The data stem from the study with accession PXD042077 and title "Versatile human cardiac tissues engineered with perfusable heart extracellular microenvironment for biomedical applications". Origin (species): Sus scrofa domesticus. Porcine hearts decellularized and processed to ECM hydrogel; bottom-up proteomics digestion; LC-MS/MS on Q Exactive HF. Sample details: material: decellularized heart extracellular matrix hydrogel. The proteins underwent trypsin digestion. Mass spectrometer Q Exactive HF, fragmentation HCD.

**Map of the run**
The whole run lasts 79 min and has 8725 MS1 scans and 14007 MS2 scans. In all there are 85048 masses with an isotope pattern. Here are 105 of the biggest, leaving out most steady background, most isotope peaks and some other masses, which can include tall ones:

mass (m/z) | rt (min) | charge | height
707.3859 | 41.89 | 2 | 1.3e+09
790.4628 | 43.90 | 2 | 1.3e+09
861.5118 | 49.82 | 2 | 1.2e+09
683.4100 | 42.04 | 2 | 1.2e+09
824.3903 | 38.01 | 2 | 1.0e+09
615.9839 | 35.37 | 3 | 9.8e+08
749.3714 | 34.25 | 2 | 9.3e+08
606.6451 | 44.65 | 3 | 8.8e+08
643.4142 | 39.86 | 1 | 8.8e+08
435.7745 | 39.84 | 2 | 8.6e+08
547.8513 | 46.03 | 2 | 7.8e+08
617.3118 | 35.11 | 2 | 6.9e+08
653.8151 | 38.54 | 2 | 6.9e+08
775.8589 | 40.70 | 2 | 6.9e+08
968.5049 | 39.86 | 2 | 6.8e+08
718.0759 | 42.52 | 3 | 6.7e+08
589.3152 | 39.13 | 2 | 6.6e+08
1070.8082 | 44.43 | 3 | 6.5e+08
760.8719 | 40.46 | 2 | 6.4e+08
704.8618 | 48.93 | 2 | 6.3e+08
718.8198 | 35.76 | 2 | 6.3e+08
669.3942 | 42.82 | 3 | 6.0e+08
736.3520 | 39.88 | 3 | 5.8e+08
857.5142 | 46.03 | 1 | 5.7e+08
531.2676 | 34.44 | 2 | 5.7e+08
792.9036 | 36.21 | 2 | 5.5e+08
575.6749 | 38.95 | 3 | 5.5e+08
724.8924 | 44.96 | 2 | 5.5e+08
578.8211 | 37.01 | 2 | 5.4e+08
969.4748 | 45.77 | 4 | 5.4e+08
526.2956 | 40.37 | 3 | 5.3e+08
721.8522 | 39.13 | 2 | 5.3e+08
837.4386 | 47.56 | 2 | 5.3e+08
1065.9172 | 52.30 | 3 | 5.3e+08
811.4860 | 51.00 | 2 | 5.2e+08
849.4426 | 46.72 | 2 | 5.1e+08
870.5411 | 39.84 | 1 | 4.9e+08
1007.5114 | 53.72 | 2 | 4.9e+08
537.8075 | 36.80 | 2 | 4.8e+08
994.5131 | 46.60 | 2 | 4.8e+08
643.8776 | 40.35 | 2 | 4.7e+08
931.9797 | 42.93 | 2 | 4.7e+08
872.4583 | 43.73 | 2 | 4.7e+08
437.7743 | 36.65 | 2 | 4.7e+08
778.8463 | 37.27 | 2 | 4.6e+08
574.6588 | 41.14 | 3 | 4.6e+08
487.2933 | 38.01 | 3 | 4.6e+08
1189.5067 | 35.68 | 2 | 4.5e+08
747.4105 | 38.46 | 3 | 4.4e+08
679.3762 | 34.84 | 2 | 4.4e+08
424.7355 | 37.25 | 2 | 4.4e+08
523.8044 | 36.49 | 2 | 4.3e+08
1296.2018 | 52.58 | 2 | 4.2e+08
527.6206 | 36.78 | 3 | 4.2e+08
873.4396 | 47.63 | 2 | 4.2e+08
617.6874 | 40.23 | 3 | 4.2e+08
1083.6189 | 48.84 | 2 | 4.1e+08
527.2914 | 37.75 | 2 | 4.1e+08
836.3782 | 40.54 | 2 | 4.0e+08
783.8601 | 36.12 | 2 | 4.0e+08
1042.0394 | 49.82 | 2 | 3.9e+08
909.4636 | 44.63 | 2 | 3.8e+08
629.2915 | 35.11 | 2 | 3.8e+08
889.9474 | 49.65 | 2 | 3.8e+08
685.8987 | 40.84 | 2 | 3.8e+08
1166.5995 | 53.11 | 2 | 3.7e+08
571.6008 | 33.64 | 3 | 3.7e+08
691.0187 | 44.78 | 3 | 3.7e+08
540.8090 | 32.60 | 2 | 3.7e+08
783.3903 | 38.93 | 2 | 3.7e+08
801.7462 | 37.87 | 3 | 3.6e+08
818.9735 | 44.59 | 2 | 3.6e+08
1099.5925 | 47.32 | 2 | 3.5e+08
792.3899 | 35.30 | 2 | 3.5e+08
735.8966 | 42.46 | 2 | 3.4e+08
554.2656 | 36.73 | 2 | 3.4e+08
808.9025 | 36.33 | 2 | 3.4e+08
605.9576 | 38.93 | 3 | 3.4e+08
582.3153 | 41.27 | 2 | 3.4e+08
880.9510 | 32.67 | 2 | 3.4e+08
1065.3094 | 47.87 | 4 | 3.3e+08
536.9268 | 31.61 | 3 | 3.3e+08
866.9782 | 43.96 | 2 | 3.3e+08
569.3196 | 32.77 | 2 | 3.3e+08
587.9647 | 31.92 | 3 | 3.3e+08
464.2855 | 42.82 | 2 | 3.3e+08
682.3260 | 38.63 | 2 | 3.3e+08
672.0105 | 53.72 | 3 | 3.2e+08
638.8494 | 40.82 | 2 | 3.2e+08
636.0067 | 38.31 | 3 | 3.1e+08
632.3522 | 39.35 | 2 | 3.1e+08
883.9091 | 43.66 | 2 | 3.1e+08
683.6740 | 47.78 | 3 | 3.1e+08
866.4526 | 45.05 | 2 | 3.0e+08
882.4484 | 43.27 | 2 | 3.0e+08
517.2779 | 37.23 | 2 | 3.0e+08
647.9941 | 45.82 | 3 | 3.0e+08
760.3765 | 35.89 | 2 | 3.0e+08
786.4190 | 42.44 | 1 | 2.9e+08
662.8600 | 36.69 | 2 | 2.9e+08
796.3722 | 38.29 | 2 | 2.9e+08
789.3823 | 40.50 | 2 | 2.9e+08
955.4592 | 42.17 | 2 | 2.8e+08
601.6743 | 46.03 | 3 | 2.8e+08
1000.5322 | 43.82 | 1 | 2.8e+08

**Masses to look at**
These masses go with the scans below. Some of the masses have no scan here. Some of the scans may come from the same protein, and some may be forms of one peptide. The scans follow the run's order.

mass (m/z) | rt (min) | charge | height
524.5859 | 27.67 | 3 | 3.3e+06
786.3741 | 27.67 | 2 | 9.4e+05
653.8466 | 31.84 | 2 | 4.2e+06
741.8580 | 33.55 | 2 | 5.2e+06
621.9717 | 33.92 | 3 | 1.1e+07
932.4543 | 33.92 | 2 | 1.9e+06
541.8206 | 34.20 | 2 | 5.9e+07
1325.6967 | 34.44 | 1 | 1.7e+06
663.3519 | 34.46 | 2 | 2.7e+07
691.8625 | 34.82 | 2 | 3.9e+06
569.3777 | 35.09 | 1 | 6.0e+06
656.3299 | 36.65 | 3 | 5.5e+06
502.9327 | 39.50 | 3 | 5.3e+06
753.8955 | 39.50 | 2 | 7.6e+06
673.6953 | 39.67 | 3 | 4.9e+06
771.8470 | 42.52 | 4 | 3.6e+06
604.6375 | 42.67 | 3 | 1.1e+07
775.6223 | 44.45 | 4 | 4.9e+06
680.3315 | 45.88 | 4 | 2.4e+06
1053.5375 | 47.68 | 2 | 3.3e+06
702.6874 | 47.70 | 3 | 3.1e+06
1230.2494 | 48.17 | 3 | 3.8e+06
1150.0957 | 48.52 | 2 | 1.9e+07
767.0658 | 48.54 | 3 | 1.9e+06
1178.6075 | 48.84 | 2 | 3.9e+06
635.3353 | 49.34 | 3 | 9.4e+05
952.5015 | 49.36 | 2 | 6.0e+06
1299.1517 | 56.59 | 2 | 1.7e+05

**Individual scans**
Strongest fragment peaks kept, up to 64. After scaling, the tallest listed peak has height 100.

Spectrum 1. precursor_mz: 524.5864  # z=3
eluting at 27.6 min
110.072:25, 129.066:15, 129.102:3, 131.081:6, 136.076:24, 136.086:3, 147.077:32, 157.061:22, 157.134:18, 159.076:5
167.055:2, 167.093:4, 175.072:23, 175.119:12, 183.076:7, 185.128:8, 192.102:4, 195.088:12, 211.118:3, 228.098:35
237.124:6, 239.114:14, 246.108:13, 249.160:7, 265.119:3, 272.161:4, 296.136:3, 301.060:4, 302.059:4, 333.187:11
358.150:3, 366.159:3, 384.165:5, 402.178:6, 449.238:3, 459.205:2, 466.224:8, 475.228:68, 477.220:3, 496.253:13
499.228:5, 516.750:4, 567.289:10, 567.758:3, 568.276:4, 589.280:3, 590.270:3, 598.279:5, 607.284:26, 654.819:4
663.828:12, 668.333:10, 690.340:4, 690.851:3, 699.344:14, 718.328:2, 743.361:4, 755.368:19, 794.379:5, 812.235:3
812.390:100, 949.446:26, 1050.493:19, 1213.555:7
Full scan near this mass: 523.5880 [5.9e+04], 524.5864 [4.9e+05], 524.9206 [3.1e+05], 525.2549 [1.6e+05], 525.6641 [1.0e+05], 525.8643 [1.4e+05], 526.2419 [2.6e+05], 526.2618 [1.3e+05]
Candidate: SSAIYTHGSTAYSAR (confidence 99%)
Identified fragments: {"110.07": "imm(H)", "131.08": "int. SA-CO", "136.08": "imm(Y)", "147.08": "a2", "157.06": "b2-H2O", "157.13": "int. AI-CO", "159.08": "int. SA", "167.09": "int. HG-CO", "175.07": "b2", "175.12": "y1", "185.13": "int. AI", "195.09": "int. HG", "211.12": "int. TH-CO", "228.10": "b3-H2O", "237.12": "int. YT-CO", "239.11": "int. TH", "246.11": "b3", "265.12": "int. YT", "272.16": "int. SAI", "296.14": "int. THG", "333.19": "y3", "384.17": "int. YTH-H2O", "402.18": "int. YTH", "449.24": "int. AIYT", "466.22": "y9-H2O 2+", "475.23": "y9 2+", "496.25": "y4", "516.75": "y10-H2O 2+", "567.29": "y5", "598.28": "y11-H2O 2+", "607.28": "y11 2+", "654.82": "y12-H2O 2+", "663.83": "y12 2+", "668.33": "y6", "690.34": "y13-H2O 2+", "699.34": "y13 2+", "755.37": "y7", "794.38": "y8-H2O", "812.39": "y8", "949.45": "y9", "1050.49": "y10", "1213.56": "y11"}

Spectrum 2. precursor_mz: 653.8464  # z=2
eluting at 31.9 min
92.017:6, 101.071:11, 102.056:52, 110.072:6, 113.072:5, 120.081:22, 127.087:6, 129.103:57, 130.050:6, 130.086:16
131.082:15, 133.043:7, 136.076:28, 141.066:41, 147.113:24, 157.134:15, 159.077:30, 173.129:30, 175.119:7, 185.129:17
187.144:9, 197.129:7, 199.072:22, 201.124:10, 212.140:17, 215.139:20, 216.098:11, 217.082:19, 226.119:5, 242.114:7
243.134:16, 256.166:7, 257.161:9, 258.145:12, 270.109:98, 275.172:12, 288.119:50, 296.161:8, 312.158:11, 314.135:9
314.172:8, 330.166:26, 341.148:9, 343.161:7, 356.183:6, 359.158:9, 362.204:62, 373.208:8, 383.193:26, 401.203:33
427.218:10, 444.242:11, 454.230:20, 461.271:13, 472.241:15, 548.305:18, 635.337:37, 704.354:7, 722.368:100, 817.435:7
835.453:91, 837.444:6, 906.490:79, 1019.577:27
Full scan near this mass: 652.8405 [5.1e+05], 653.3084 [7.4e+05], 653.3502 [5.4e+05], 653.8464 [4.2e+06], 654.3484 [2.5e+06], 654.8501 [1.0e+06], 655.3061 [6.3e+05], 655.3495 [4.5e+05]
Candidate: ASELALSSSVSQK (confidence 99%)
Identified fragments: {"101.07": "imm(Q)", "102.06": "imm(E)", "129.10": "y1-H2O", "130.09": "y1-NH3", "131.08": "a2", "141.07": "b2-H2O", "147.11": "y1", "157.13": "int. LA-CO", "159.08": "b2", "173.13": "int. LS-CO", "185.13": "int. LA", "199.07": "int. SE-H2O", "201.12": "int. LS", "215.14": "int. EL-CO", "216.10": "int. SQ", "217.08": "int. SE", "243.13": "int. EL", "257.16": "y2-H2O", "258.15": "y2-NH3", "270.11": "b3-H2O", "275.17": "y2", "288.12": "b3", "296.16": "int. ELA-H2O", "312.16": "int. SEL-H2O", "314.17": "int. ELA", "330.17": "int. SEL", "362.20": "y3", "373.21": "a4", "383.19": "b4-H2O", "401.20": "b4", "444.24": "y4-NH3", "454.23": "b5-H2O", "461.27": "y4", "472.24": "b5", "548.31": "y5", "635.34": "y6", "704.35": "y7-H2O", "722.37": "y7", "817.44": "y8-H2O", "835.45": "y8", "906.49": "y9", "1019.58": "y10"}

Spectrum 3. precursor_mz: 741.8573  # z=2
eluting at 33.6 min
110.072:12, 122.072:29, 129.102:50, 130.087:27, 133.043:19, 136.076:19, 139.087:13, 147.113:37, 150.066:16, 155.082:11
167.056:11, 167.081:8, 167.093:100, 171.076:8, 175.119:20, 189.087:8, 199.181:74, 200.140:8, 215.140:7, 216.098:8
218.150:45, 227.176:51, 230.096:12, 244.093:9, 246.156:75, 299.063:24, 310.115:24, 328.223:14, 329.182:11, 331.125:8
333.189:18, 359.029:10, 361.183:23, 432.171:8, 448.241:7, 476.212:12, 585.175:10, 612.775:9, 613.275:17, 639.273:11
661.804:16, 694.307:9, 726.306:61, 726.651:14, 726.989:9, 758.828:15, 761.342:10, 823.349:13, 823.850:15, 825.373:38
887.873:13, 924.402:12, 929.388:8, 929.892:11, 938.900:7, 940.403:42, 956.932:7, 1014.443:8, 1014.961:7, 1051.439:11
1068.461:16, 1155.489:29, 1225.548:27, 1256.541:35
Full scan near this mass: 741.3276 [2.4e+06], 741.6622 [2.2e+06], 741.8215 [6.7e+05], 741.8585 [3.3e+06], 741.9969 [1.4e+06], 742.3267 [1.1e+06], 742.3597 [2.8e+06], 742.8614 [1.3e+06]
Candidate: LLTSQDVSYDDAR (confidence 99%)
Identified fragments: {"136.08": "imm(Y)", "171.08": "int. TS-H2O", "175.12": "y1", "189.09": "int. TS", "199.18": "a2", "215.14": "int. LT", "216.10": "int. SQ", "227.18": "b2", "244.09": "int. QD", "246.16": "y2", "328.22": "b3", "331.13": "int. SQD", "361.18": "y3", "432.17": "int. TSQD", "476.21": "y4", "639.27": "y5", "726.31": "y6", "825.37": "y7", "940.40": "y8", "1051.44": "y9-NH3", "1068.46": "y9", "1155.49": "y10", "1256.54": "y11"}

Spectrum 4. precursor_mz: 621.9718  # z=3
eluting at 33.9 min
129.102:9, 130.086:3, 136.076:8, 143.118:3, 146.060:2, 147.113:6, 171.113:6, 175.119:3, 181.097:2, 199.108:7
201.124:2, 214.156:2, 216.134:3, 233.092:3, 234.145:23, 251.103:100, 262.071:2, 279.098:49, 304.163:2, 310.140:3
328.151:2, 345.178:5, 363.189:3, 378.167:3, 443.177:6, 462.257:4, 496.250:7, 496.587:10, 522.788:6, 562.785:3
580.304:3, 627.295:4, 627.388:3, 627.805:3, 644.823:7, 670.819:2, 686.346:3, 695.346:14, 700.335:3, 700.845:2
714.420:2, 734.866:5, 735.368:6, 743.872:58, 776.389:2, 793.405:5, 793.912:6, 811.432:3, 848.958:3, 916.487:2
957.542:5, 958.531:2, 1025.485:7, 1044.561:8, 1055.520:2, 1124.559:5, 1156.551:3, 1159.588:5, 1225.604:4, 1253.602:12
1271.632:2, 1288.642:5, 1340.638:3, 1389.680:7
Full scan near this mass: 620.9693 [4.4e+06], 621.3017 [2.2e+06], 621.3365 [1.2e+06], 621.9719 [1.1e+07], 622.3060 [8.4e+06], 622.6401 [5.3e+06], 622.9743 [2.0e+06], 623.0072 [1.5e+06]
Candidate: DYVPTEDSPRLEVESK (confidence 99%)
Identified fragments: {"129.10": "y1-H2O", "130.09": "y1-NH3", "136.08": "imm(Y)", "147.11": "y1", "171.11": "int. PT-CO", "181.10": "int. PT-H2O", "199.11": "int. PT", "216.13": "y2-H2O", "234.15": "y2", "251.10": "a2", "279.10": "b2", "310.14": "int. PTE-H2O", "328.15": "int. PTE", "345.18": "y3-H2O", "363.19": "y3", "378.17": "b3", "443.18": "int. PTED", "462.26": "y4", "496.25": "y13 3+", "496.59": "y13 3+ iso1", "522.79": "y9 2+", "580.30": "y10 2+", "644.82": "y11 2+", "686.35": "y12-H2O 2+", "695.35": "y12 2+", "734.87": "y13-H2O 2+", "735.37": "y13-NH3 2+", "743.87": "y13 2+", "793.41": "y14 2+", "793.91": "y14 2+ iso1", "957.54": "y8", "1044.56": "y9", "1159.59": "y10", "1271.63": "y11-NH3", "1288.64": "y11", "1389.68": "y12"}

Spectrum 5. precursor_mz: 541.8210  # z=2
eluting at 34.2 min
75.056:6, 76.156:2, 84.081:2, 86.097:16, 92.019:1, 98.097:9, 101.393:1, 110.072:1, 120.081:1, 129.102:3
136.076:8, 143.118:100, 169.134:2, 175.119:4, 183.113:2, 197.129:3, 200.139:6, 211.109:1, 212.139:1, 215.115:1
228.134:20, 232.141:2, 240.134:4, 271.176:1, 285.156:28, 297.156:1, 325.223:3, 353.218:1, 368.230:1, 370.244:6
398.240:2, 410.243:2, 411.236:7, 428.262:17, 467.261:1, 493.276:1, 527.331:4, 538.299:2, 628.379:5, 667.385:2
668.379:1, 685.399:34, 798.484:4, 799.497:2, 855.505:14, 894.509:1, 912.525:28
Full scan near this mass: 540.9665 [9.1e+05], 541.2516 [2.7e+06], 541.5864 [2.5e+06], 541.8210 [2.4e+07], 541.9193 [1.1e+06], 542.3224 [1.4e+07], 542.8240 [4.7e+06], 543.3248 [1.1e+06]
Candidate: NAVLGQKQPK (confidence 55%)
Identified fragments: {"84.08": "imm(K-NH3)", "86.10": "imm(L/I)", "129.10": "y1-H2O", "285.16": "b3", "370.24": "a4", "398.24": "b4", "411.24": "b8-H2O 2+", "628.38": "y5", "668.38": "y6-NH3", "685.40": "y6", "798.48": "y7"}

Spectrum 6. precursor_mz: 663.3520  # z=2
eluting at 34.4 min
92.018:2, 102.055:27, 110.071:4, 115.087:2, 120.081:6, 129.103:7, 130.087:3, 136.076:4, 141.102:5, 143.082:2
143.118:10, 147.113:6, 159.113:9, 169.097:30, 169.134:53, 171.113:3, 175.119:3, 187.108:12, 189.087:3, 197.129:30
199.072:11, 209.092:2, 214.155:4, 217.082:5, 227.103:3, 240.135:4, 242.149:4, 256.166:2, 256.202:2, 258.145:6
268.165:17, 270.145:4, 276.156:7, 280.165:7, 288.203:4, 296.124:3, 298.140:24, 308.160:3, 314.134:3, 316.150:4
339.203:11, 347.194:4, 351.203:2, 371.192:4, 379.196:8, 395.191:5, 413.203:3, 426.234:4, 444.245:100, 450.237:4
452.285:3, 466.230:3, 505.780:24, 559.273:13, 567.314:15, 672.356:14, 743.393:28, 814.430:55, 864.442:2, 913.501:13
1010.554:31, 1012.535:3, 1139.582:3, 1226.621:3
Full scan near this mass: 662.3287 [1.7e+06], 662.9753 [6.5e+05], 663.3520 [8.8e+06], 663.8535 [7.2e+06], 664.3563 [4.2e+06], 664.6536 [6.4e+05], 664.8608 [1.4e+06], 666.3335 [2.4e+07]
Candidate: VSEPVAALDPAEK (confidence 99%)
Identified fragments: {"102.06": "imm(E)", "115.09": "int. AA-CO", "129.10": "y1-H2O", "130.09": "y1-NH3", "143.08": "int. AA", "143.12": "int. VA-CO", "147.11": "y1", "159.11": "a2", "169.10": "b2-H2O", "169.13": "int. PV-CO", "171.11": "int. VA", "187.11": "b2", "189.09": "int. SE-CO", "197.13": "int. PV", "199.07": "int. SE-H2O", "209.09": "int. EP-H2O", "217.08": "int. SE", "227.10": "int. EP", "242.15": "int. VAA", "256.17": "int. AAL", "258.15": "y2-H2O", "268.17": "int. PVA", "276.16": "y2", "296.12": "int. SEP-H2O", "298.14": "b3-H2O", "314.13": "int. SEP", "316.15": "b3", "339.20": "int. PVAA", "347.19": "y3", "371.19": "int. AALD", "395.19": "b4-H2O", "413.20": "b4", "426.23": "y4-H2O", "444.25": "y4", "452.29": "int. PVAAL", "505.78": "y10 2+", "559.27": "y5", "567.31": "int. PVAALD", "672.36": "y6", "743.39": "y7", "814.43": "y8", "864.44": "b9-H2O", "913.50": "y9", "1010.55": "y10", "1226.62": "y12"}

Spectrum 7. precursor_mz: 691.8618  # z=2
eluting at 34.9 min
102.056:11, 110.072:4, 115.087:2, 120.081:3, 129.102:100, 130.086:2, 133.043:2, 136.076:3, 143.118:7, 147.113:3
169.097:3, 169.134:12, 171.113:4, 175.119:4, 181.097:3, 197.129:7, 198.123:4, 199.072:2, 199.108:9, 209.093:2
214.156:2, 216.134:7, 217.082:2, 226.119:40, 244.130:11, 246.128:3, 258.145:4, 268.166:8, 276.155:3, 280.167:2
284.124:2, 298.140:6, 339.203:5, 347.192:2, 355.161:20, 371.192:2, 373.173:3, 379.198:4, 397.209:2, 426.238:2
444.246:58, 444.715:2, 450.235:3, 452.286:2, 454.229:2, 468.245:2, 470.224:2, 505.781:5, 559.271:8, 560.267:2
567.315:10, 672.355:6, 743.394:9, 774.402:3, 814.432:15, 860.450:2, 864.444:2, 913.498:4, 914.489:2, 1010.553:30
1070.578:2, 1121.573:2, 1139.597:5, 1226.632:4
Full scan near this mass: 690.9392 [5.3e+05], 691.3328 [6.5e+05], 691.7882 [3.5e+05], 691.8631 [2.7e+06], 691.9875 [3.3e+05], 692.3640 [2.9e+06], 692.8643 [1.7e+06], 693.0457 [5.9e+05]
Compared with scan 6, this peptide measures about 57.02 Da heavier. Recurring here: scan 6's y5, y6, y7, y8, y9, y10, y10 2+ and y12. Moved by the same mass: scan 6's b2 to 244.13, b3 to 373.17, b4 to 470.22.
Candidate: [Carbamidomethyl]-VSEPVAALDPAEK (confidence 90%)
Identified fragments: {"102.06": "imm(E)", "129.10": "a1", "130.09": "y1-NH3", "143.12": "int. VA-CO", "147.11": "y1", "169.10": "int. PA", "169.13": "int. PV-CO", "171.11": "int. VA", "197.13": "int. PV", "199.07": "int. SE-H2O", "216.13": "a2", "217.08": "int. SE", "226.12": "b2-H2O", "244.13": "b2", "258.15": "y2-H2O", "268.17": "int. PVA", "276.16": "y2", "284.12": "int. DPA", "298.14": "int. PAE", "339.20": "int. PVAA", "347.19": "y3", "355.16": "b3-H2O", "371.19": "int. AALD", "373.17": "b3", "397.21": "int. EPVA", "426.24": "y4-H2O", "444.25": "y4", "452.29": "int. PVAAL", "470.22": "b4", "505.78": "y10 2+", "559.27": "y5", "567.32": "int. PVAALD", "672.36": "y6", "743.39": "y7", "814.43": "y8", "913.50": "y9", "1010.55": "y10", "1121.57": "y11-H2O", "1139.60": "y11", "1226.63": "y12"}

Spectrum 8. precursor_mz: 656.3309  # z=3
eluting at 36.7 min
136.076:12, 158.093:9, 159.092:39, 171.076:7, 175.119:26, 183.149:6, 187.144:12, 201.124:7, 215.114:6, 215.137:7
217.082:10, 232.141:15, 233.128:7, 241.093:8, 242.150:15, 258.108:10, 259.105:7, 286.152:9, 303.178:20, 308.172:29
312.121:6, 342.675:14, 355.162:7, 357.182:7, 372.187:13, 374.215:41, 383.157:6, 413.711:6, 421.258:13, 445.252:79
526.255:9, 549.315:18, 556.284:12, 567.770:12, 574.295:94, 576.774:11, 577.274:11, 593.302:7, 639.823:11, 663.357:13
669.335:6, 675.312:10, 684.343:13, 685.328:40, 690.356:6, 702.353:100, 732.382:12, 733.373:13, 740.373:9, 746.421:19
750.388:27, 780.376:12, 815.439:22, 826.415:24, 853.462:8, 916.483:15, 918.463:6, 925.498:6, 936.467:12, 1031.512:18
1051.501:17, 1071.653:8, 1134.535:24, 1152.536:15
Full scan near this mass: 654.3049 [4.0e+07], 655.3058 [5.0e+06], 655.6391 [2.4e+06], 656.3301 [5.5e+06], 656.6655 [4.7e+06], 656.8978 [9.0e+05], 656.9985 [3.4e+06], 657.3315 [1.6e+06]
Candidate: LGHLQNSWDTLQEAAAGR (confidence 99%)
Identified fragments: {"158.09": "y1-NH3", "159.09": "imm(W)", "175.12": "y1", "187.14": "int. TL-CO", "215.11": "y2-NH3", "215.14": "int. TL", "217.08": "int. DT", "232.14": "y2", "242.15": "int. LQ", "258.11": "int. QE", "286.15": "y3-NH3", "303.18": "y3", "308.17": "b3", "342.68": "y7-H2O 2+", "374.22": "y4", "421.26": "b4", "445.25": "y5", "526.26": "b9 2+", "549.32": "b5", "556.28": "y6-H2O", "567.77": "b10-H2O 2+", "574.30": "y6", "576.77": "b10 2+", "577.27": "b10 2+ iso1", "663.36": "b6", "684.34": "y7-H2O", "685.33": "y7-NH3", "702.35": "y7", "732.38": "b7-H2O", "750.39": "b7", "815.44": "y8", "916.48": "y9", "918.46": "b8-H2O", "936.47": "b8", "1031.51": "y10", "1051.50": "b9", "1134.54": "b10-H2O", "1152.54": "b10"}

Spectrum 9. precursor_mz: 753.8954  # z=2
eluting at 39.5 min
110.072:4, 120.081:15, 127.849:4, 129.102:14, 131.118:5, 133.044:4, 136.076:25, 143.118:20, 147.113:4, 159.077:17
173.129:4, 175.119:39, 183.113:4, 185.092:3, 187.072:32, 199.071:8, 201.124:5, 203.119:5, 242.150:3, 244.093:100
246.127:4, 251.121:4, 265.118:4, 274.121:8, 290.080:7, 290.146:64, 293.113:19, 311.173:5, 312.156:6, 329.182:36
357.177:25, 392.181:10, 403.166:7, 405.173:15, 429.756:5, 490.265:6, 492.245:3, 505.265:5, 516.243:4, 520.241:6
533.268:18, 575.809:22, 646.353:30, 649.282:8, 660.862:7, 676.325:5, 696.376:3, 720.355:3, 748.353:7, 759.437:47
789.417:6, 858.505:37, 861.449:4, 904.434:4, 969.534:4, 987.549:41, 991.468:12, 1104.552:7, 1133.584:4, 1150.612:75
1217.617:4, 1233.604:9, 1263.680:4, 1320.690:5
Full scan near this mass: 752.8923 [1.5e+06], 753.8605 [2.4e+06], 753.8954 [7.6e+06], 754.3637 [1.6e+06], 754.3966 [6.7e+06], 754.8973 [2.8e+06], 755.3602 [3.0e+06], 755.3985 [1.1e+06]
Candidate: DAGIYEVILKDDR (confidence 99%)
Identified fragments: {"136.08": "imm(Y)", "159.08": "a2", "175.12": "y1", "187.07": "b2", "242.15": "int. AGI", "244.09": "b3", "265.12": "int. YE-CO", "290.15": "y2", "293.11": "int. YE", "329.18": "a4", "357.18": "b4", "392.18": "int. YEV", "405.17": "y3", "429.76": "y7 2+", "492.25": "a5", "505.27": "int. IYEV", "516.24": "y4-NH3", "520.24": "b5", "533.27": "y4", "575.81": "y9 2+", "646.35": "y5", "649.28": "b6", "660.86": "y11 2+", "696.38": "y12 2+", "720.36": "a7", "748.35": "b7", "759.44": "y6", "858.51": "y7", "969.53": "y8-H2O", "987.55": "y8", "1133.58": "y9-NH3", "1150.61": "y9"}

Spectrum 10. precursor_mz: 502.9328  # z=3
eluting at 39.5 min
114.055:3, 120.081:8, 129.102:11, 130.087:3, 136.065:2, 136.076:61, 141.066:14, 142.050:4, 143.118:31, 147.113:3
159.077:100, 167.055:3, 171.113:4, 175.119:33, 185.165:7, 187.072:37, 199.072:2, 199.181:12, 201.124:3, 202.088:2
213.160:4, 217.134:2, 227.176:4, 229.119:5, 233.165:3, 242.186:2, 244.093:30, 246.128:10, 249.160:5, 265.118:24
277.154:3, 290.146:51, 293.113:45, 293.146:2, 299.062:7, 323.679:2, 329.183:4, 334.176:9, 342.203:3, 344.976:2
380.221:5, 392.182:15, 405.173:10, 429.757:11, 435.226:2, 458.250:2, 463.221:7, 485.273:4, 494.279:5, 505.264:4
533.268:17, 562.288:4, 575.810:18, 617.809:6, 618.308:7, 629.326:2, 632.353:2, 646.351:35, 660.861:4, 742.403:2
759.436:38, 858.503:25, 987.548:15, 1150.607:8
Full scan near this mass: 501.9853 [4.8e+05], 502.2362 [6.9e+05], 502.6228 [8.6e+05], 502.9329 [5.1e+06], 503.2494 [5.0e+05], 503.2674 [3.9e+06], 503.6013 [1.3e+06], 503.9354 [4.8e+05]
Same neutral mass as scan 9, in a different charge state and at about the same time. Shared peaks include scan 9's y5, y6, y7, y7 2+, y8, y9, y9 2+ and y11 2+.
Candidate: DAGIYEVILKDDR (confidence 99%)
Identified fragments: {"136.08": "imm(Y)", "143.12": "int. GI-CO", "159.08": "a2", "171.11": "int. GI", "175.12": "y1", "185.17": "int. VI-CO", "187.07": "b2", "199.18": "int. IL-CO", "201.12": "int. EV-CO", "213.16": "int. VI", "227.18": "int. IL", "229.12": "int. EV", "242.19": "int. LK", "244.09": "b3", "249.16": "int. IY-CO", "265.12": "int. YE-CO", "277.15": "int. IY", "290.15": "y2", "293.11": "int. YE", "323.68": "y5 2+", "334.18": "int. GIY", "342.20": "int. EVI", "380.22": "y6 2+", "392.18": "int. YEV", "405.17": "y3", "429.76": "y7 2+", "463.22": "int. GIYE", "485.27": "y8-H2O 2+", "494.28": "y8 2+", "505.26": "int. IYEV", "533.27": "y4", "575.81": "y9 2+", "629.33": "y5-NH3", "632.35": "y10 2+", "646.35": "y5", "660.86": "y11 2+", "742.40": "y6-NH3", "759.44": "y6", "858.50": "y7", "987.55": "y8", "1150.61": "y9"}

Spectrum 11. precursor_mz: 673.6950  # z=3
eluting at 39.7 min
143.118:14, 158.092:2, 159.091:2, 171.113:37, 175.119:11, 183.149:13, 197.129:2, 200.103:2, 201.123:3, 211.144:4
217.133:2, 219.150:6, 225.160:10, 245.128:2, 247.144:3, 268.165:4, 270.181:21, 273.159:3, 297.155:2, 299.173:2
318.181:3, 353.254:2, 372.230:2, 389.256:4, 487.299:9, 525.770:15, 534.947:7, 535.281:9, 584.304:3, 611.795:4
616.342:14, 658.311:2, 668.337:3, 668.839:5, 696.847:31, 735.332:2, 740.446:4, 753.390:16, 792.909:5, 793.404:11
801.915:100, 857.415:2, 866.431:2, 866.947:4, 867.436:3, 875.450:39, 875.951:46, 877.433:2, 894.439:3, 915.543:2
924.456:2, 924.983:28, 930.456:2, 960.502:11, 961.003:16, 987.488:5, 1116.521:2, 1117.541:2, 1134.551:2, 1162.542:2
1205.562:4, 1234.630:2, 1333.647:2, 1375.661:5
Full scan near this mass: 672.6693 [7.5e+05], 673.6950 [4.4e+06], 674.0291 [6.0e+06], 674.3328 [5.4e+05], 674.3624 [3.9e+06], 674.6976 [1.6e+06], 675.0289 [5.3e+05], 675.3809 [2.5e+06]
Candidate: VAVFPIGIGDRYDEAQLR (confidence 99%)
Identified fragments: {"143.12": "a2", "158.09": "y1-NH3", "171.11": "b2", "175.12": "y1", "183.15": "int. PI-CO", "200.10": "int. AQ", "211.14": "int. PI", "217.13": "int. FP-CO", "219.15": "int. VF-CO", "245.13": "int. FP", "247.14": "int. VF", "268.17": "int. PIG", "270.18": "b3", "318.18": "int. AVF", "487.30": "y4", "525.77": "y8 2+", "611.80": "y10 2+", "616.34": "y5", "668.34": "y11 2+", "668.84": "y11 2+ iso1", "696.85": "y12 2+", "753.39": "y13 2+", "792.91": "y14-H2O 2+", "793.40": "b15-H2O 2+", "801.92": "y14 2+", "866.43": "b16 2+", "875.45": "y15 2+", "875.95": "y15 2+ iso1", "894.44": "y7", "924.98": "y16 2+", "960.50": "y17 2+", "961.00": "y17 2+ iso1", "1205.56": "y10-NH3", "1375.66": "y12-NH3"}

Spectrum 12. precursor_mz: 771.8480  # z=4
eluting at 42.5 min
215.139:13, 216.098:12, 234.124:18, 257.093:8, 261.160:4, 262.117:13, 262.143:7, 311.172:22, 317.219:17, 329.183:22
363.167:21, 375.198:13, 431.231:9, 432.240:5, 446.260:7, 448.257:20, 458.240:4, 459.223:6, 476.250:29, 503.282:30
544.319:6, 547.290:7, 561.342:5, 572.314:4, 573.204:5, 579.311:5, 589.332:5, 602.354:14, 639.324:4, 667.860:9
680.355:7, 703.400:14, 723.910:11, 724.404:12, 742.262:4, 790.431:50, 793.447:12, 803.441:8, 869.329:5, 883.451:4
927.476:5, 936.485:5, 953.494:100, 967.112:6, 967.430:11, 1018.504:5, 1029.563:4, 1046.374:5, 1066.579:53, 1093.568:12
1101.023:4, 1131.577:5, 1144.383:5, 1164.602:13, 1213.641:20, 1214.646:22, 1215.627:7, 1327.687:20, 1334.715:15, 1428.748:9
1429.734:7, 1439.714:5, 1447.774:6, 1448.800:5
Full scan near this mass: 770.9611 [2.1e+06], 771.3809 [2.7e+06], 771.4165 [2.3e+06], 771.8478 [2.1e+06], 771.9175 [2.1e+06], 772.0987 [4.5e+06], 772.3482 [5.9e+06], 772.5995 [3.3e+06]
Candidate: WSC[Carbamidomethyl]TDHVC[Carbamidomethyl]DASC[Carbamidomethyl]SALGLAHYLTFDGLK (confidence 90%)
Identified fragments: {"317.22": "y3", "329.18": "int. SALG", "432.24": "y4", "547.29": "y9 2+", "579.31": "y5", "667.86": "y12 2+", "680.36": "y6", "724.40": "y13 2+", "793.45": "y7", "803.44": "y15 2+", "883.45": "y16 2+", "953.49": "y18-H2O 2+", "1046.37": "b8", "1093.57": "y9", "1164.60": "y10", "1334.72": "y12", "1447.77": "y13"}

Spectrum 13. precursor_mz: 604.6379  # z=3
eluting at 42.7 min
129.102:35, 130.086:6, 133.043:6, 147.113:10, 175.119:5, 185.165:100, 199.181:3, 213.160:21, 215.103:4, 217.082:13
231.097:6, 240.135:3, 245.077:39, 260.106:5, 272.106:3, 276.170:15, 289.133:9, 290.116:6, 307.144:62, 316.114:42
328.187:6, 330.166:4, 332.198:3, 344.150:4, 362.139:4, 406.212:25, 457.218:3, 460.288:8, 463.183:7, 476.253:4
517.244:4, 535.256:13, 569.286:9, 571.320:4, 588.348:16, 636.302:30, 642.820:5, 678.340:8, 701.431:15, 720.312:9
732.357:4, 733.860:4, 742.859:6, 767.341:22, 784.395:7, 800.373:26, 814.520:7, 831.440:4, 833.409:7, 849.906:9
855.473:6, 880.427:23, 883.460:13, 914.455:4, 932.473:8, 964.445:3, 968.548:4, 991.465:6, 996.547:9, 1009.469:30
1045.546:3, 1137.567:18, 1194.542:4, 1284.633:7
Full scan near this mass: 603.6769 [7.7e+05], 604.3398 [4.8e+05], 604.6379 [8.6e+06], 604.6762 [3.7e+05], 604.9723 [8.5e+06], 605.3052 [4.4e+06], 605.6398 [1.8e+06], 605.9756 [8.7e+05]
Candidate: LVDEAFKELMTEVC[Carbamidomethyl]K (confidence 99%)
Identified fragments: {"129.10": "y1-H2O", "130.09": "y1-NH3", "133.04": "imm(C(cam))", "147.11": "y1", "185.17": "a2", "213.16": "b2", "215.10": "int. VD", "217.08": "int. DE-CO", "231.10": "int. TE", "245.08": "int. DE", "260.11": "int. VC[Carbamidomethyl]", "276.17": "int. FK", "289.13": "y2-H2O", "290.12": "y2-NH3", "307.14": "y2", "316.11": "int. DEA", "328.19": "b3", "330.17": "int. TEV", "362.14": "int. MTE", "406.21": "y3", "463.18": "int. DEAF", "476.25": "int. EAFK", "517.24": "y4-H2O", "535.26": "y4", "569.29": "y9 2+", "636.30": "y5", "642.82": "y10 2+", "678.34": "y11 2+", "733.86": "y12-H2O 2+", "742.86": "y12 2+", "767.34": "y6", "800.37": "y13 2+", "849.91": "y14 2+", "880.43": "y7", "914.46": "b8-H2O", "932.47": "b8", "991.47": "y8-H2O", "1009.47": "y8", "1137.57": "y9", "1284.63": "y10"}

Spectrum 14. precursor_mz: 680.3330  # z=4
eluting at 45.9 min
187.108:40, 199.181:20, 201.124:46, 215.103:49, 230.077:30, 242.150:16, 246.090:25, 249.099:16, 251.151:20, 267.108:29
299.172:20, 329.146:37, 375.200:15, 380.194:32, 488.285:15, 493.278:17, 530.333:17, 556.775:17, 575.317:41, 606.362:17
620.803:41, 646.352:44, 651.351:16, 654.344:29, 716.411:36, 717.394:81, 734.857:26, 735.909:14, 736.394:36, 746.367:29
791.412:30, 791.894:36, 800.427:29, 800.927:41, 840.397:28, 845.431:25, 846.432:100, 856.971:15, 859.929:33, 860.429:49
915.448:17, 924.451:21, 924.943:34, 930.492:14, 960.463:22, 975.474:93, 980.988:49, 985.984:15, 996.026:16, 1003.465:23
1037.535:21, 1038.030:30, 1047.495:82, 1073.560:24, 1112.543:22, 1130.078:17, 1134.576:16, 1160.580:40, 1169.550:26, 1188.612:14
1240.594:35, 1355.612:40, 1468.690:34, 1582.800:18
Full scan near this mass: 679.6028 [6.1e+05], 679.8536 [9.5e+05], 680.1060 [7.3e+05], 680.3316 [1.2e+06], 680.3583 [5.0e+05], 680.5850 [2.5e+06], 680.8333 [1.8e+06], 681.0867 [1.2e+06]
Candidate: VDNMNALIEHLIDAGHEEAASIAER (confidence 99%)
Identified fragments: {"187.11": "a2", "201.12": "int. SI", "215.10": "b2", "230.08": "int. DN", "246.09": "int. NM", "249.10": "int. EH-H2O", "251.15": "int. HL", "267.11": "int. EH", "299.17": "int. NAL", "329.15": "b3", "375.20": "y3", "380.19": "int. IEH", "488.29": "y4", "493.28": "int. LIEH", "556.78": "y10 2+", "575.32": "y5", "620.80": "y12 2+", "646.35": "y6", "717.39": "y7", "734.86": "y14 2+", "846.43": "y8", "859.93": "y16 2+", "860.43": "y16 2+ iso1", "915.45": "y17-H2O 2+", "924.45": "y17 2+", "975.47": "y9", "980.99": "y18 2+", "1037.54": "y19 2+", "1038.03": "y19 2+ iso1", "1112.54": "y10", "1130.08": "y21 2+", "1169.55": "y11", "1240.59": "y12", "1355.61": "y13", "1468.69": "y14"}

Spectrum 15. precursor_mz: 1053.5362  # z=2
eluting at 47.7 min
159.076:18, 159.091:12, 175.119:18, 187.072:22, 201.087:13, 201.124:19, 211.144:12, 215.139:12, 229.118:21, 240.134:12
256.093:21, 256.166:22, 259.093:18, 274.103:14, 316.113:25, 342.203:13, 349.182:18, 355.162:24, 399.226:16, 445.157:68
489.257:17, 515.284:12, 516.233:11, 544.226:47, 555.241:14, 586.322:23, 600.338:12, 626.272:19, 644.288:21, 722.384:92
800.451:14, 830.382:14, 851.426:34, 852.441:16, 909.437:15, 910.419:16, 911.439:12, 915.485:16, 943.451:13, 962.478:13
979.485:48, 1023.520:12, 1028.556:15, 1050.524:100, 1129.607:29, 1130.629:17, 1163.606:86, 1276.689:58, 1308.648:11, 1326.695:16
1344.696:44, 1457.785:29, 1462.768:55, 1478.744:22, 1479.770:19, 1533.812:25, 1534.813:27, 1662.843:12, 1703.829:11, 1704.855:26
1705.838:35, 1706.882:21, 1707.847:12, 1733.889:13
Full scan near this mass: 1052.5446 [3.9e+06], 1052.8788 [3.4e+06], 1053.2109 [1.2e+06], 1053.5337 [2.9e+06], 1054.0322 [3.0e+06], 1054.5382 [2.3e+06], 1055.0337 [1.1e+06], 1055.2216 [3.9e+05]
Candidate: DASVAEAWLIAQEPYLSSR (confidence 90%)
Identified fragments: {"159.08": "a2", "159.09": "imm(W)", "175.12": "y1", "187.07": "b2", "201.09": "int. AE", "201.12": "int. LS", "256.09": "b3-H2O", "274.10": "b3", "349.18": "y3", "355.16": "b4-H2O", "555.24": "b6-H2O", "626.27": "b7-H2O", "644.29": "b7", "722.38": "y6", "851.43": "y7", "943.45": "b9", "979.49": "y8", "1050.52": "y9", "1163.61": "y10", "1276.69": "y11", "1462.77": "y12", "1533.81": "y13", "1534.81": "y13 iso1", "1662.84": "y14", "1733.89": "y15"}

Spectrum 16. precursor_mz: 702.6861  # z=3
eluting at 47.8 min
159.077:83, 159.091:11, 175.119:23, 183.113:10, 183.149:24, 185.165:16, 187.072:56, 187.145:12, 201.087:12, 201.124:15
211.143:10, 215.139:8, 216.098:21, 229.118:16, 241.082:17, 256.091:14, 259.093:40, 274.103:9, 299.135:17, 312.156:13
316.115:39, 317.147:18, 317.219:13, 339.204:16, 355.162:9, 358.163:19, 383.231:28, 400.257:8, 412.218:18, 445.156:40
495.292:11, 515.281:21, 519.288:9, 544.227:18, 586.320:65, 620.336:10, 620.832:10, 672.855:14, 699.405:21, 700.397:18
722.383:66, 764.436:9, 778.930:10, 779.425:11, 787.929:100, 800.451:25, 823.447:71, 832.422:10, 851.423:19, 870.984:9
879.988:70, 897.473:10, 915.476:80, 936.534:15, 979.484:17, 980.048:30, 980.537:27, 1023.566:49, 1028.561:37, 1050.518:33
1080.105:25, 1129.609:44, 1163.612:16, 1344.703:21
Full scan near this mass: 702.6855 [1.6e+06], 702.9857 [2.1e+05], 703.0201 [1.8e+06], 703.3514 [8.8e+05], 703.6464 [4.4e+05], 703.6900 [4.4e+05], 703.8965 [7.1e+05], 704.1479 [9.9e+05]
The same neutral mass as scan 15, in a different charge state and at about the same time. Recurring here: that scan's b2, b3, y1, y6, y7, y8, y9 and y10.
Candidate: DASVAEAWLIAQEPYLSSR (confidence 90%)
Identified fragments: {"159.08": "a2", "159.09": "imm(W)", "175.12": "y1", "187.07": "b2", "256.09": "b3-H2O", "274.10": "b3", "355.16": "b4-H2O", "722.38": "y6", "851.42": "y7", "979.48": "y8", "1050.52": "y9", "1163.61": "y10"}

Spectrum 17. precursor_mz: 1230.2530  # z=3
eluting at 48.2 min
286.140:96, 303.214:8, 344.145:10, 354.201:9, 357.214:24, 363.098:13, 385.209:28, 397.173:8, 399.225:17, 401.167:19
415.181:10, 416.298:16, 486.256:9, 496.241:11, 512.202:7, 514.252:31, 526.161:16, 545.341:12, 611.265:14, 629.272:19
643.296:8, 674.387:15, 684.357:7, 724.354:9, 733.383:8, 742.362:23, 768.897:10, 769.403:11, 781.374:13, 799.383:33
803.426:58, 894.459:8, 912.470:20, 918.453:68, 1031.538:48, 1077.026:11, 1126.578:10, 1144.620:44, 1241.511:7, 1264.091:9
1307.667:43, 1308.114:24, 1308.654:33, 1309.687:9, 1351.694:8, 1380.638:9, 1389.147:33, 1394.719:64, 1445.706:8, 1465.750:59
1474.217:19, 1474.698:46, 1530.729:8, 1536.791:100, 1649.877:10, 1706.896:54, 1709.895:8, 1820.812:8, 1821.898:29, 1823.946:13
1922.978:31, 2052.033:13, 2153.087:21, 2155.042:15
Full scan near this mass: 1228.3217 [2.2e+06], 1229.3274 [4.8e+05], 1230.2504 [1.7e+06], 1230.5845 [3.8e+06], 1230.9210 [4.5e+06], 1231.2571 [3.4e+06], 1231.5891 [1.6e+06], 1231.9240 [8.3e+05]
Candidate: DLGVEDLGIYSC[Carbamidomethyl]DVTETDGIAASYLIDEEELKR (confidence 99%)
Identified fragments: {"286.14": "b3", "303.21": "y2", "344.15": "int. VED", "357.21": "a4", "363.10": "int. SC[Carbamidomethyl]D", "385.21": "b4", "399.23": "int. LGVE", "401.17": "int. GVED", "415.18": "int. EDLG", "416.30": "y3", "486.26": "a5", "496.24": "b5-H2O", "514.25": "b5", "526.16": "int. YSC[Carbamidomethyl]D", "545.34": "y4", "611.27": "b6-H2O", "629.27": "b6", "674.39": "y5", "724.35": "b7-H2O", "733.38": "y12 2+", "742.36": "b7", "768.90": "y13 2+", "769.40": "y13 2+ iso1", "781.37": "b8-H2O", "799.38": "b8", "803.43": "y6", "894.46": "b9-H2O", "912.47": "b9", "918.45": "y7", "1031.54": "y8", "1077.03": "y19 2+", "1126.58": "y20 2+", "1144.62": "y9", "1264.09": "y22 2+", "1380.64": "y24-NH3 2+", "1389.15": "y24 2+", "1394.72": "y11", "1465.75": "y12", "1530.73": "y27 2+", "1536.79": "y13", "1649.88": "y14", "1706.90": "y15", "1922.98": "y17", "2052.03": "y18"}

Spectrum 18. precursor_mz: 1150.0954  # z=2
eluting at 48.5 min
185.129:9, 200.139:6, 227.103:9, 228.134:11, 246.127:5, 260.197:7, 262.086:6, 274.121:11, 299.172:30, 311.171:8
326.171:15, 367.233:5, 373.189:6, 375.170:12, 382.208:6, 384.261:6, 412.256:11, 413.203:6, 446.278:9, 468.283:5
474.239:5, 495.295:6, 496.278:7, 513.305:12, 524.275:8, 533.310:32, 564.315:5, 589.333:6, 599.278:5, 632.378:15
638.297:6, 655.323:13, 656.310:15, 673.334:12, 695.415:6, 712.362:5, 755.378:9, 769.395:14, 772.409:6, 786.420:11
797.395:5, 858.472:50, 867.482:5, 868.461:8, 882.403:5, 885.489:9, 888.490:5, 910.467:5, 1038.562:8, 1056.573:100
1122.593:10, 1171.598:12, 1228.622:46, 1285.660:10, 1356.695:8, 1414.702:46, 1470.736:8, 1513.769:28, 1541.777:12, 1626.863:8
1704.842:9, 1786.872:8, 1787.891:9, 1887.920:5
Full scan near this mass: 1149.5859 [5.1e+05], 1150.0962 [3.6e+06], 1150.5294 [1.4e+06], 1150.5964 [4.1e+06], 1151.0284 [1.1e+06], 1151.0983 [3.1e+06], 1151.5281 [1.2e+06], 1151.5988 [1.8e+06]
Candidate: ALNLTC[Carbamidomethyl]IVWGDPTPEVSWLK (confidence 99%)
Identified fragments: {"185.13": "b2", "200.14": "int. LN-CO", "227.10": "int. PE", "228.13": "int. LN", "246.13": "int. C[Carbamidomethyl]I-CO", "260.20": "y2", "262.09": "int. TC[Carbamidomethyl]", "274.12": "int. C[Carbamidomethyl]I", "299.17": "b3", "326.17": "int. PEV", "373.19": "int. C[Carbamidomethyl]IV", "375.17": "int. LTC[Carbamidomethyl]", "384.26": "a4", "412.26": "b4", "413.20": "int. PEVS", "446.28": "y3", "474.24": "int. TC[Carbamidomethyl]IV", "495.30": "b5-H2O", "496.28": "b5-NH3", "513.31": "b5", "524.28": "int. PTPEV", "533.31": "y4", "632.38": "y5", "655.32": "b6-H2O", "656.31": "b6-NH3", "673.33": "b6", "712.36": "int. PEVSWL", "769.40": "b7-NH3", "786.42": "b7", "858.47": "y7", "867.48": "b8-H2O", "868.46": "b8-NH3", "885.49": "b8", "1038.56": "y9-H2O", "1056.57": "y9", "1171.60": "y10", "1228.62": "y11", "1414.70": "y12", "1513.77": "y13", "1626.86": "y14", "1786.87": "y15", "1887.92": "y16"}
Likely co-fragmented peptide: GTC[Carbamidomethyl]NYYANAYSFWLATIER, charge 2, m/z 1150.53; its peaks: y5 589.33, y7 888.49, y9 1122.59, y10 1285.66, y11 1356.70, y12 1470.74, y13 1541.78, y14 1704.84

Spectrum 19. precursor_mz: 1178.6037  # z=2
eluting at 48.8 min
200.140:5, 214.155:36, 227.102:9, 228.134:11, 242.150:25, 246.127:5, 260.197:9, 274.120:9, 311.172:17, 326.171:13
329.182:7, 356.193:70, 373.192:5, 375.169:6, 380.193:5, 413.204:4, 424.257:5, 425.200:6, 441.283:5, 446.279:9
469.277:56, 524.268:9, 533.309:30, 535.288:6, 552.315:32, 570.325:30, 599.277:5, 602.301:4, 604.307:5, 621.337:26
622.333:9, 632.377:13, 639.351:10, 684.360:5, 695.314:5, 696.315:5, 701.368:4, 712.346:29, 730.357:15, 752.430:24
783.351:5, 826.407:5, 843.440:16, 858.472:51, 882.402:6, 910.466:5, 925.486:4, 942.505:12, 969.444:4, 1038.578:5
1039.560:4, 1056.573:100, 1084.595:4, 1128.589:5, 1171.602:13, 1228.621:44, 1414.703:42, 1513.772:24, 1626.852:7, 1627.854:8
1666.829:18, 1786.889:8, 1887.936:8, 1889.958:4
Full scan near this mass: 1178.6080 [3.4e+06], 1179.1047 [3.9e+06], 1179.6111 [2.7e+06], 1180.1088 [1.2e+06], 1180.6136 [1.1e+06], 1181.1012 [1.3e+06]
Compared with scan 18, this peptide measures about 57.02 Da heavier. The peaks in common include scan 18's y9, y10, y11, y12, y13, y14, y15 and y16. Moved by the same mass: that scan's b2 to 242.15, b3 to 356.19, b4 to 469.28, b5 to 570.33, b6 to 730.36.
Candidate: [Carbamidomethyl]-ALNLTC[Carbamidomethyl]IVWGDPTPEVSWLK (confidence 70%)
Identified fragments: {"200.14": "int. LN-CO", "214.16": "a2", "227.10": "int. PE", "228.13": "int. LN", "242.15": "b2", "246.13": "int. C[Carbamidomethyl]I-CO", "260.20": "y2", "274.12": "int. C[Carbamidomethyl]I", "311.17": "int. NLT-H2O", "326.17": "int. PEV", "329.18": "int. NLT", "356.19": "b3", "373.19": "int. C[Carbamidomethyl]IV", "375.17": "int. LTC[Carbamidomethyl]", "413.20": "int. PEVS", "425.20": "int. PTPE", "441.28": "a4", "446.28": "y3", "469.28": "b4", "524.27": "int. PTPEV", "533.31": "y4", "552.32": "b5-H2O", "570.33": "b5", "632.38": "y5", "712.35": "b6-H2O", "730.36": "b6", "826.41": "b7-NH3", "843.44": "b7", "858.47": "y7", "925.49": "b8-NH3", "942.51": "b8", "1056.57": "y9", "1128.59": "b9", "1171.60": "y10", "1228.62": "y11", "1414.70": "y12", "1513.77": "y13", "1626.85": "y14", "1627.85": "y14 iso1", "1786.89": "y15", "1887.94": "y16"}

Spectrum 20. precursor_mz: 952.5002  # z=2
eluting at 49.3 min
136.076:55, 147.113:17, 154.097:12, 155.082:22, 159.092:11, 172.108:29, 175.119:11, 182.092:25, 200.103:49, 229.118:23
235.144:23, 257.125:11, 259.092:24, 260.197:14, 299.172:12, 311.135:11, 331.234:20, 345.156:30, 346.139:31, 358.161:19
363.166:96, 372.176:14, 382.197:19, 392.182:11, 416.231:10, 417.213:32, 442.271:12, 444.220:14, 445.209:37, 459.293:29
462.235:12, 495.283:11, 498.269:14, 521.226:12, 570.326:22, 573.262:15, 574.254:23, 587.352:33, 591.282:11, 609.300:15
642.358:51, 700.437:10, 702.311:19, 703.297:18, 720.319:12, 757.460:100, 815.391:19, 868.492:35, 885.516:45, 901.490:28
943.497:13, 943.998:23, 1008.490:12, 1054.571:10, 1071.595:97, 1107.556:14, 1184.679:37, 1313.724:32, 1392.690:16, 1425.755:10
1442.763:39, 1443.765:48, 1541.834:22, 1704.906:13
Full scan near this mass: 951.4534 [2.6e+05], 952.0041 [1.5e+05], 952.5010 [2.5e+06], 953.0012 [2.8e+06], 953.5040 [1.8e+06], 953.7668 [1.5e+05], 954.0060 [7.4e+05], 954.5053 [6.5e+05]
Candidate: QAYVEELWQGLQQALK (confidence 99%)
Identified fragments: {"136.08": "imm(Y)", "147.11": "y1", "159.09": "imm(W)", "172.11": "a2", "182.09": "b2-H2O", "200.10": "b2", "229.12": "int. VE", "257.13": "int. QQ", "259.09": "int. EE", "260.20": "y2", "299.17": "int. QGL", "331.23": "y3", "345.16": "b3-H2O", "346.14": "b3-NH3", "358.16": "int. VEE", "363.17": "b3", "372.18": "int. EEL", "392.18": "int. YVE", "442.27": "y4-NH3", "444.22": "b4-H2O", "445.21": "b4-NH3", "459.29": "y4", "462.24": "b4", "521.23": "int. YVEE", "570.33": "y5-NH3", "573.26": "b5-H2O", "574.25": "b5-NH3", "587.35": "y5", "591.28": "b5", "700.44": "y6", "702.31": "b6-H2O", "703.30": "b6-NH3", "720.32": "b6", "757.46": "y7", "815.39": "b7-H2O", "868.49": "y8-NH3", "885.52": "y8", "943.50": "p-H2O 2+", "944.00": "p-H2O 2+ iso1", "1054.57": "y9-NH3", "1071.60": "y9", "1184.68": "y10", "1313.72": "y11", "1442.76": "y12", "1443.77": "y12 iso1", "1541.83": "y13", "1704.91": "y14"}

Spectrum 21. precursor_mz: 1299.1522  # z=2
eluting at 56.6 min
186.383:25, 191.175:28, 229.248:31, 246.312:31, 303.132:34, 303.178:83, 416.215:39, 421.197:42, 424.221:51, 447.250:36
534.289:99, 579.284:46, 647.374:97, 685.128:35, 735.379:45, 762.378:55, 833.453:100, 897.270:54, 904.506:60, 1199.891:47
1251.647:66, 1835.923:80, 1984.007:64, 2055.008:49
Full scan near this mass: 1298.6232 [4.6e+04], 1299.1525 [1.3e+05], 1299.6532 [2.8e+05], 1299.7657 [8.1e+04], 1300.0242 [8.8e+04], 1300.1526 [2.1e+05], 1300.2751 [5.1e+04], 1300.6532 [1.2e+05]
Candidate: SSQLQAFLQDLDAFEAWLSTAQK (confidence 90%)
Identified fragments: {"303.13": "b3", "416.22": "b4", "447.25": "y4", "534.29": "y5", "647.37": "y6", "762.38": "b7", "833.45": "y7", "1251.65": "y11", "1835.92": "y16"}

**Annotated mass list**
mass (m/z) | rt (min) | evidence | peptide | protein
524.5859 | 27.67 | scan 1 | SSAIYTHGSTAYSAR | MYOM1
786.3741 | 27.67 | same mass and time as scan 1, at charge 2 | SSAIYTHGSTAYSAR | MYOM1
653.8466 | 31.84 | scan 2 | ASELALSSSVSQK | MYOM1
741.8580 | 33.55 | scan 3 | LLTSQDVSYDDAR | SPTB
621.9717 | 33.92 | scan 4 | DYVPTEDSPRLEVESK | MYOM1
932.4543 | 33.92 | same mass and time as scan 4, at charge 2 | DYVPTEDSPRLEVESK | MYOM1
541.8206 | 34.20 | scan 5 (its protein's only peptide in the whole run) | NAVLGQKQPK (uncertain) | TRAIP, if the peptide is right (rests on one peptide)
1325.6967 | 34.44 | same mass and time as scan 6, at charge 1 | VSEPVAALDPAEK | MYOM1
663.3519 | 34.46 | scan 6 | VSEPVAALDPAEK | MYOM1
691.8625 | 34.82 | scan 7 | [Carbamidomethyl]-VSEPVAALDPAEK | MYOM1
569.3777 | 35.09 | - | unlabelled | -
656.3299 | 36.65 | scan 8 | LGHLQNSWDTLQEAAAGR | SPTB
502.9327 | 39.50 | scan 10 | DAGIYEVILKDDR | MYOM1
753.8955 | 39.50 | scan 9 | DAGIYEVILKDDR | MYOM1
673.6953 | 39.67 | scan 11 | VAVFPIGIGDRYDEAQLR | VWF
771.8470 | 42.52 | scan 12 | WSC[Carbamidomethyl]TDHVC[Carbamidomethyl]DASC[Carbamidomethyl]SALGLAHYLTFDGLK | VWF
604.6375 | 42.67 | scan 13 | LVDEAFKELMTEVC[Carbamidomethyl]K | MYOM1
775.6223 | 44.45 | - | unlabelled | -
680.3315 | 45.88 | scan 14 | VDNMNALIEHLIDAGHEEAASIAER | SPTB
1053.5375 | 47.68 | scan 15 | DASVAEAWLIAQEPYLSSR | SPTB
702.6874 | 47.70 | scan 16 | DASVAEAWLIAQEPYLSSR | SPTB
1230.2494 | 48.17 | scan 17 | DLGVEDLGIYSC[Carbamidomethyl]DVTETDGIAASYLIDEEELKR | MYOM1
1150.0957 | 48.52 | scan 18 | ALNLTC[Carbamidomethyl]IVWGDPTPEVSWLK | MYOM1
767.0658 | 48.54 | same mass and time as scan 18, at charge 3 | ALNLTC[Carbamidomethyl]IVWGDPTPEVSWLK | MYOM1
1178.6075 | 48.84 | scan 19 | [Carbamidomethyl]-ALNLTC[Carbamidomethyl]IVWGDPTPEVSWLK (uncertain) | MYOM1, if the peptide is right
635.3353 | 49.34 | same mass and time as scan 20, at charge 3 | QAYVEELWQGLQQALK | SPTB
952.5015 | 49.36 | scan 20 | QAYVEELWQGLQQALK | SPTB
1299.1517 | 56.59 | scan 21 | SSQLQAFLQDLDAFEAWLSTAQK | SPTB

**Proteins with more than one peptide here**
- Scans 1, 2, 4, 6, 7, 9, 10, 13, 17 and 18: 8 peptides of Myomesin-1 (MYOM1, A0A480KXA1). These scans cover residues 36-50, 77-89, 566-578, 1142-1157, 1167-1199, 1390-1402, 1411-1425 and 1557-1576 of its 1656 residues. Scan 19 may belong here too.
- Scans 3, 8, 14, 15, 16, 20 and 21: 6 peptides of Spectrin beta chain (SPTB, A0A4X1UEV8). These scans cover residues 1140-1155, 1164-1186, 1398-1410, 1663-1680, 1851-1875 and 2121-2139 of its 2434 residues.
- Scans 11 and 12: 2 peptides of von Willebrand factor (VWF, Q28833). These scans cover residues 530-556 and 1489-1506 of its 2482 residues.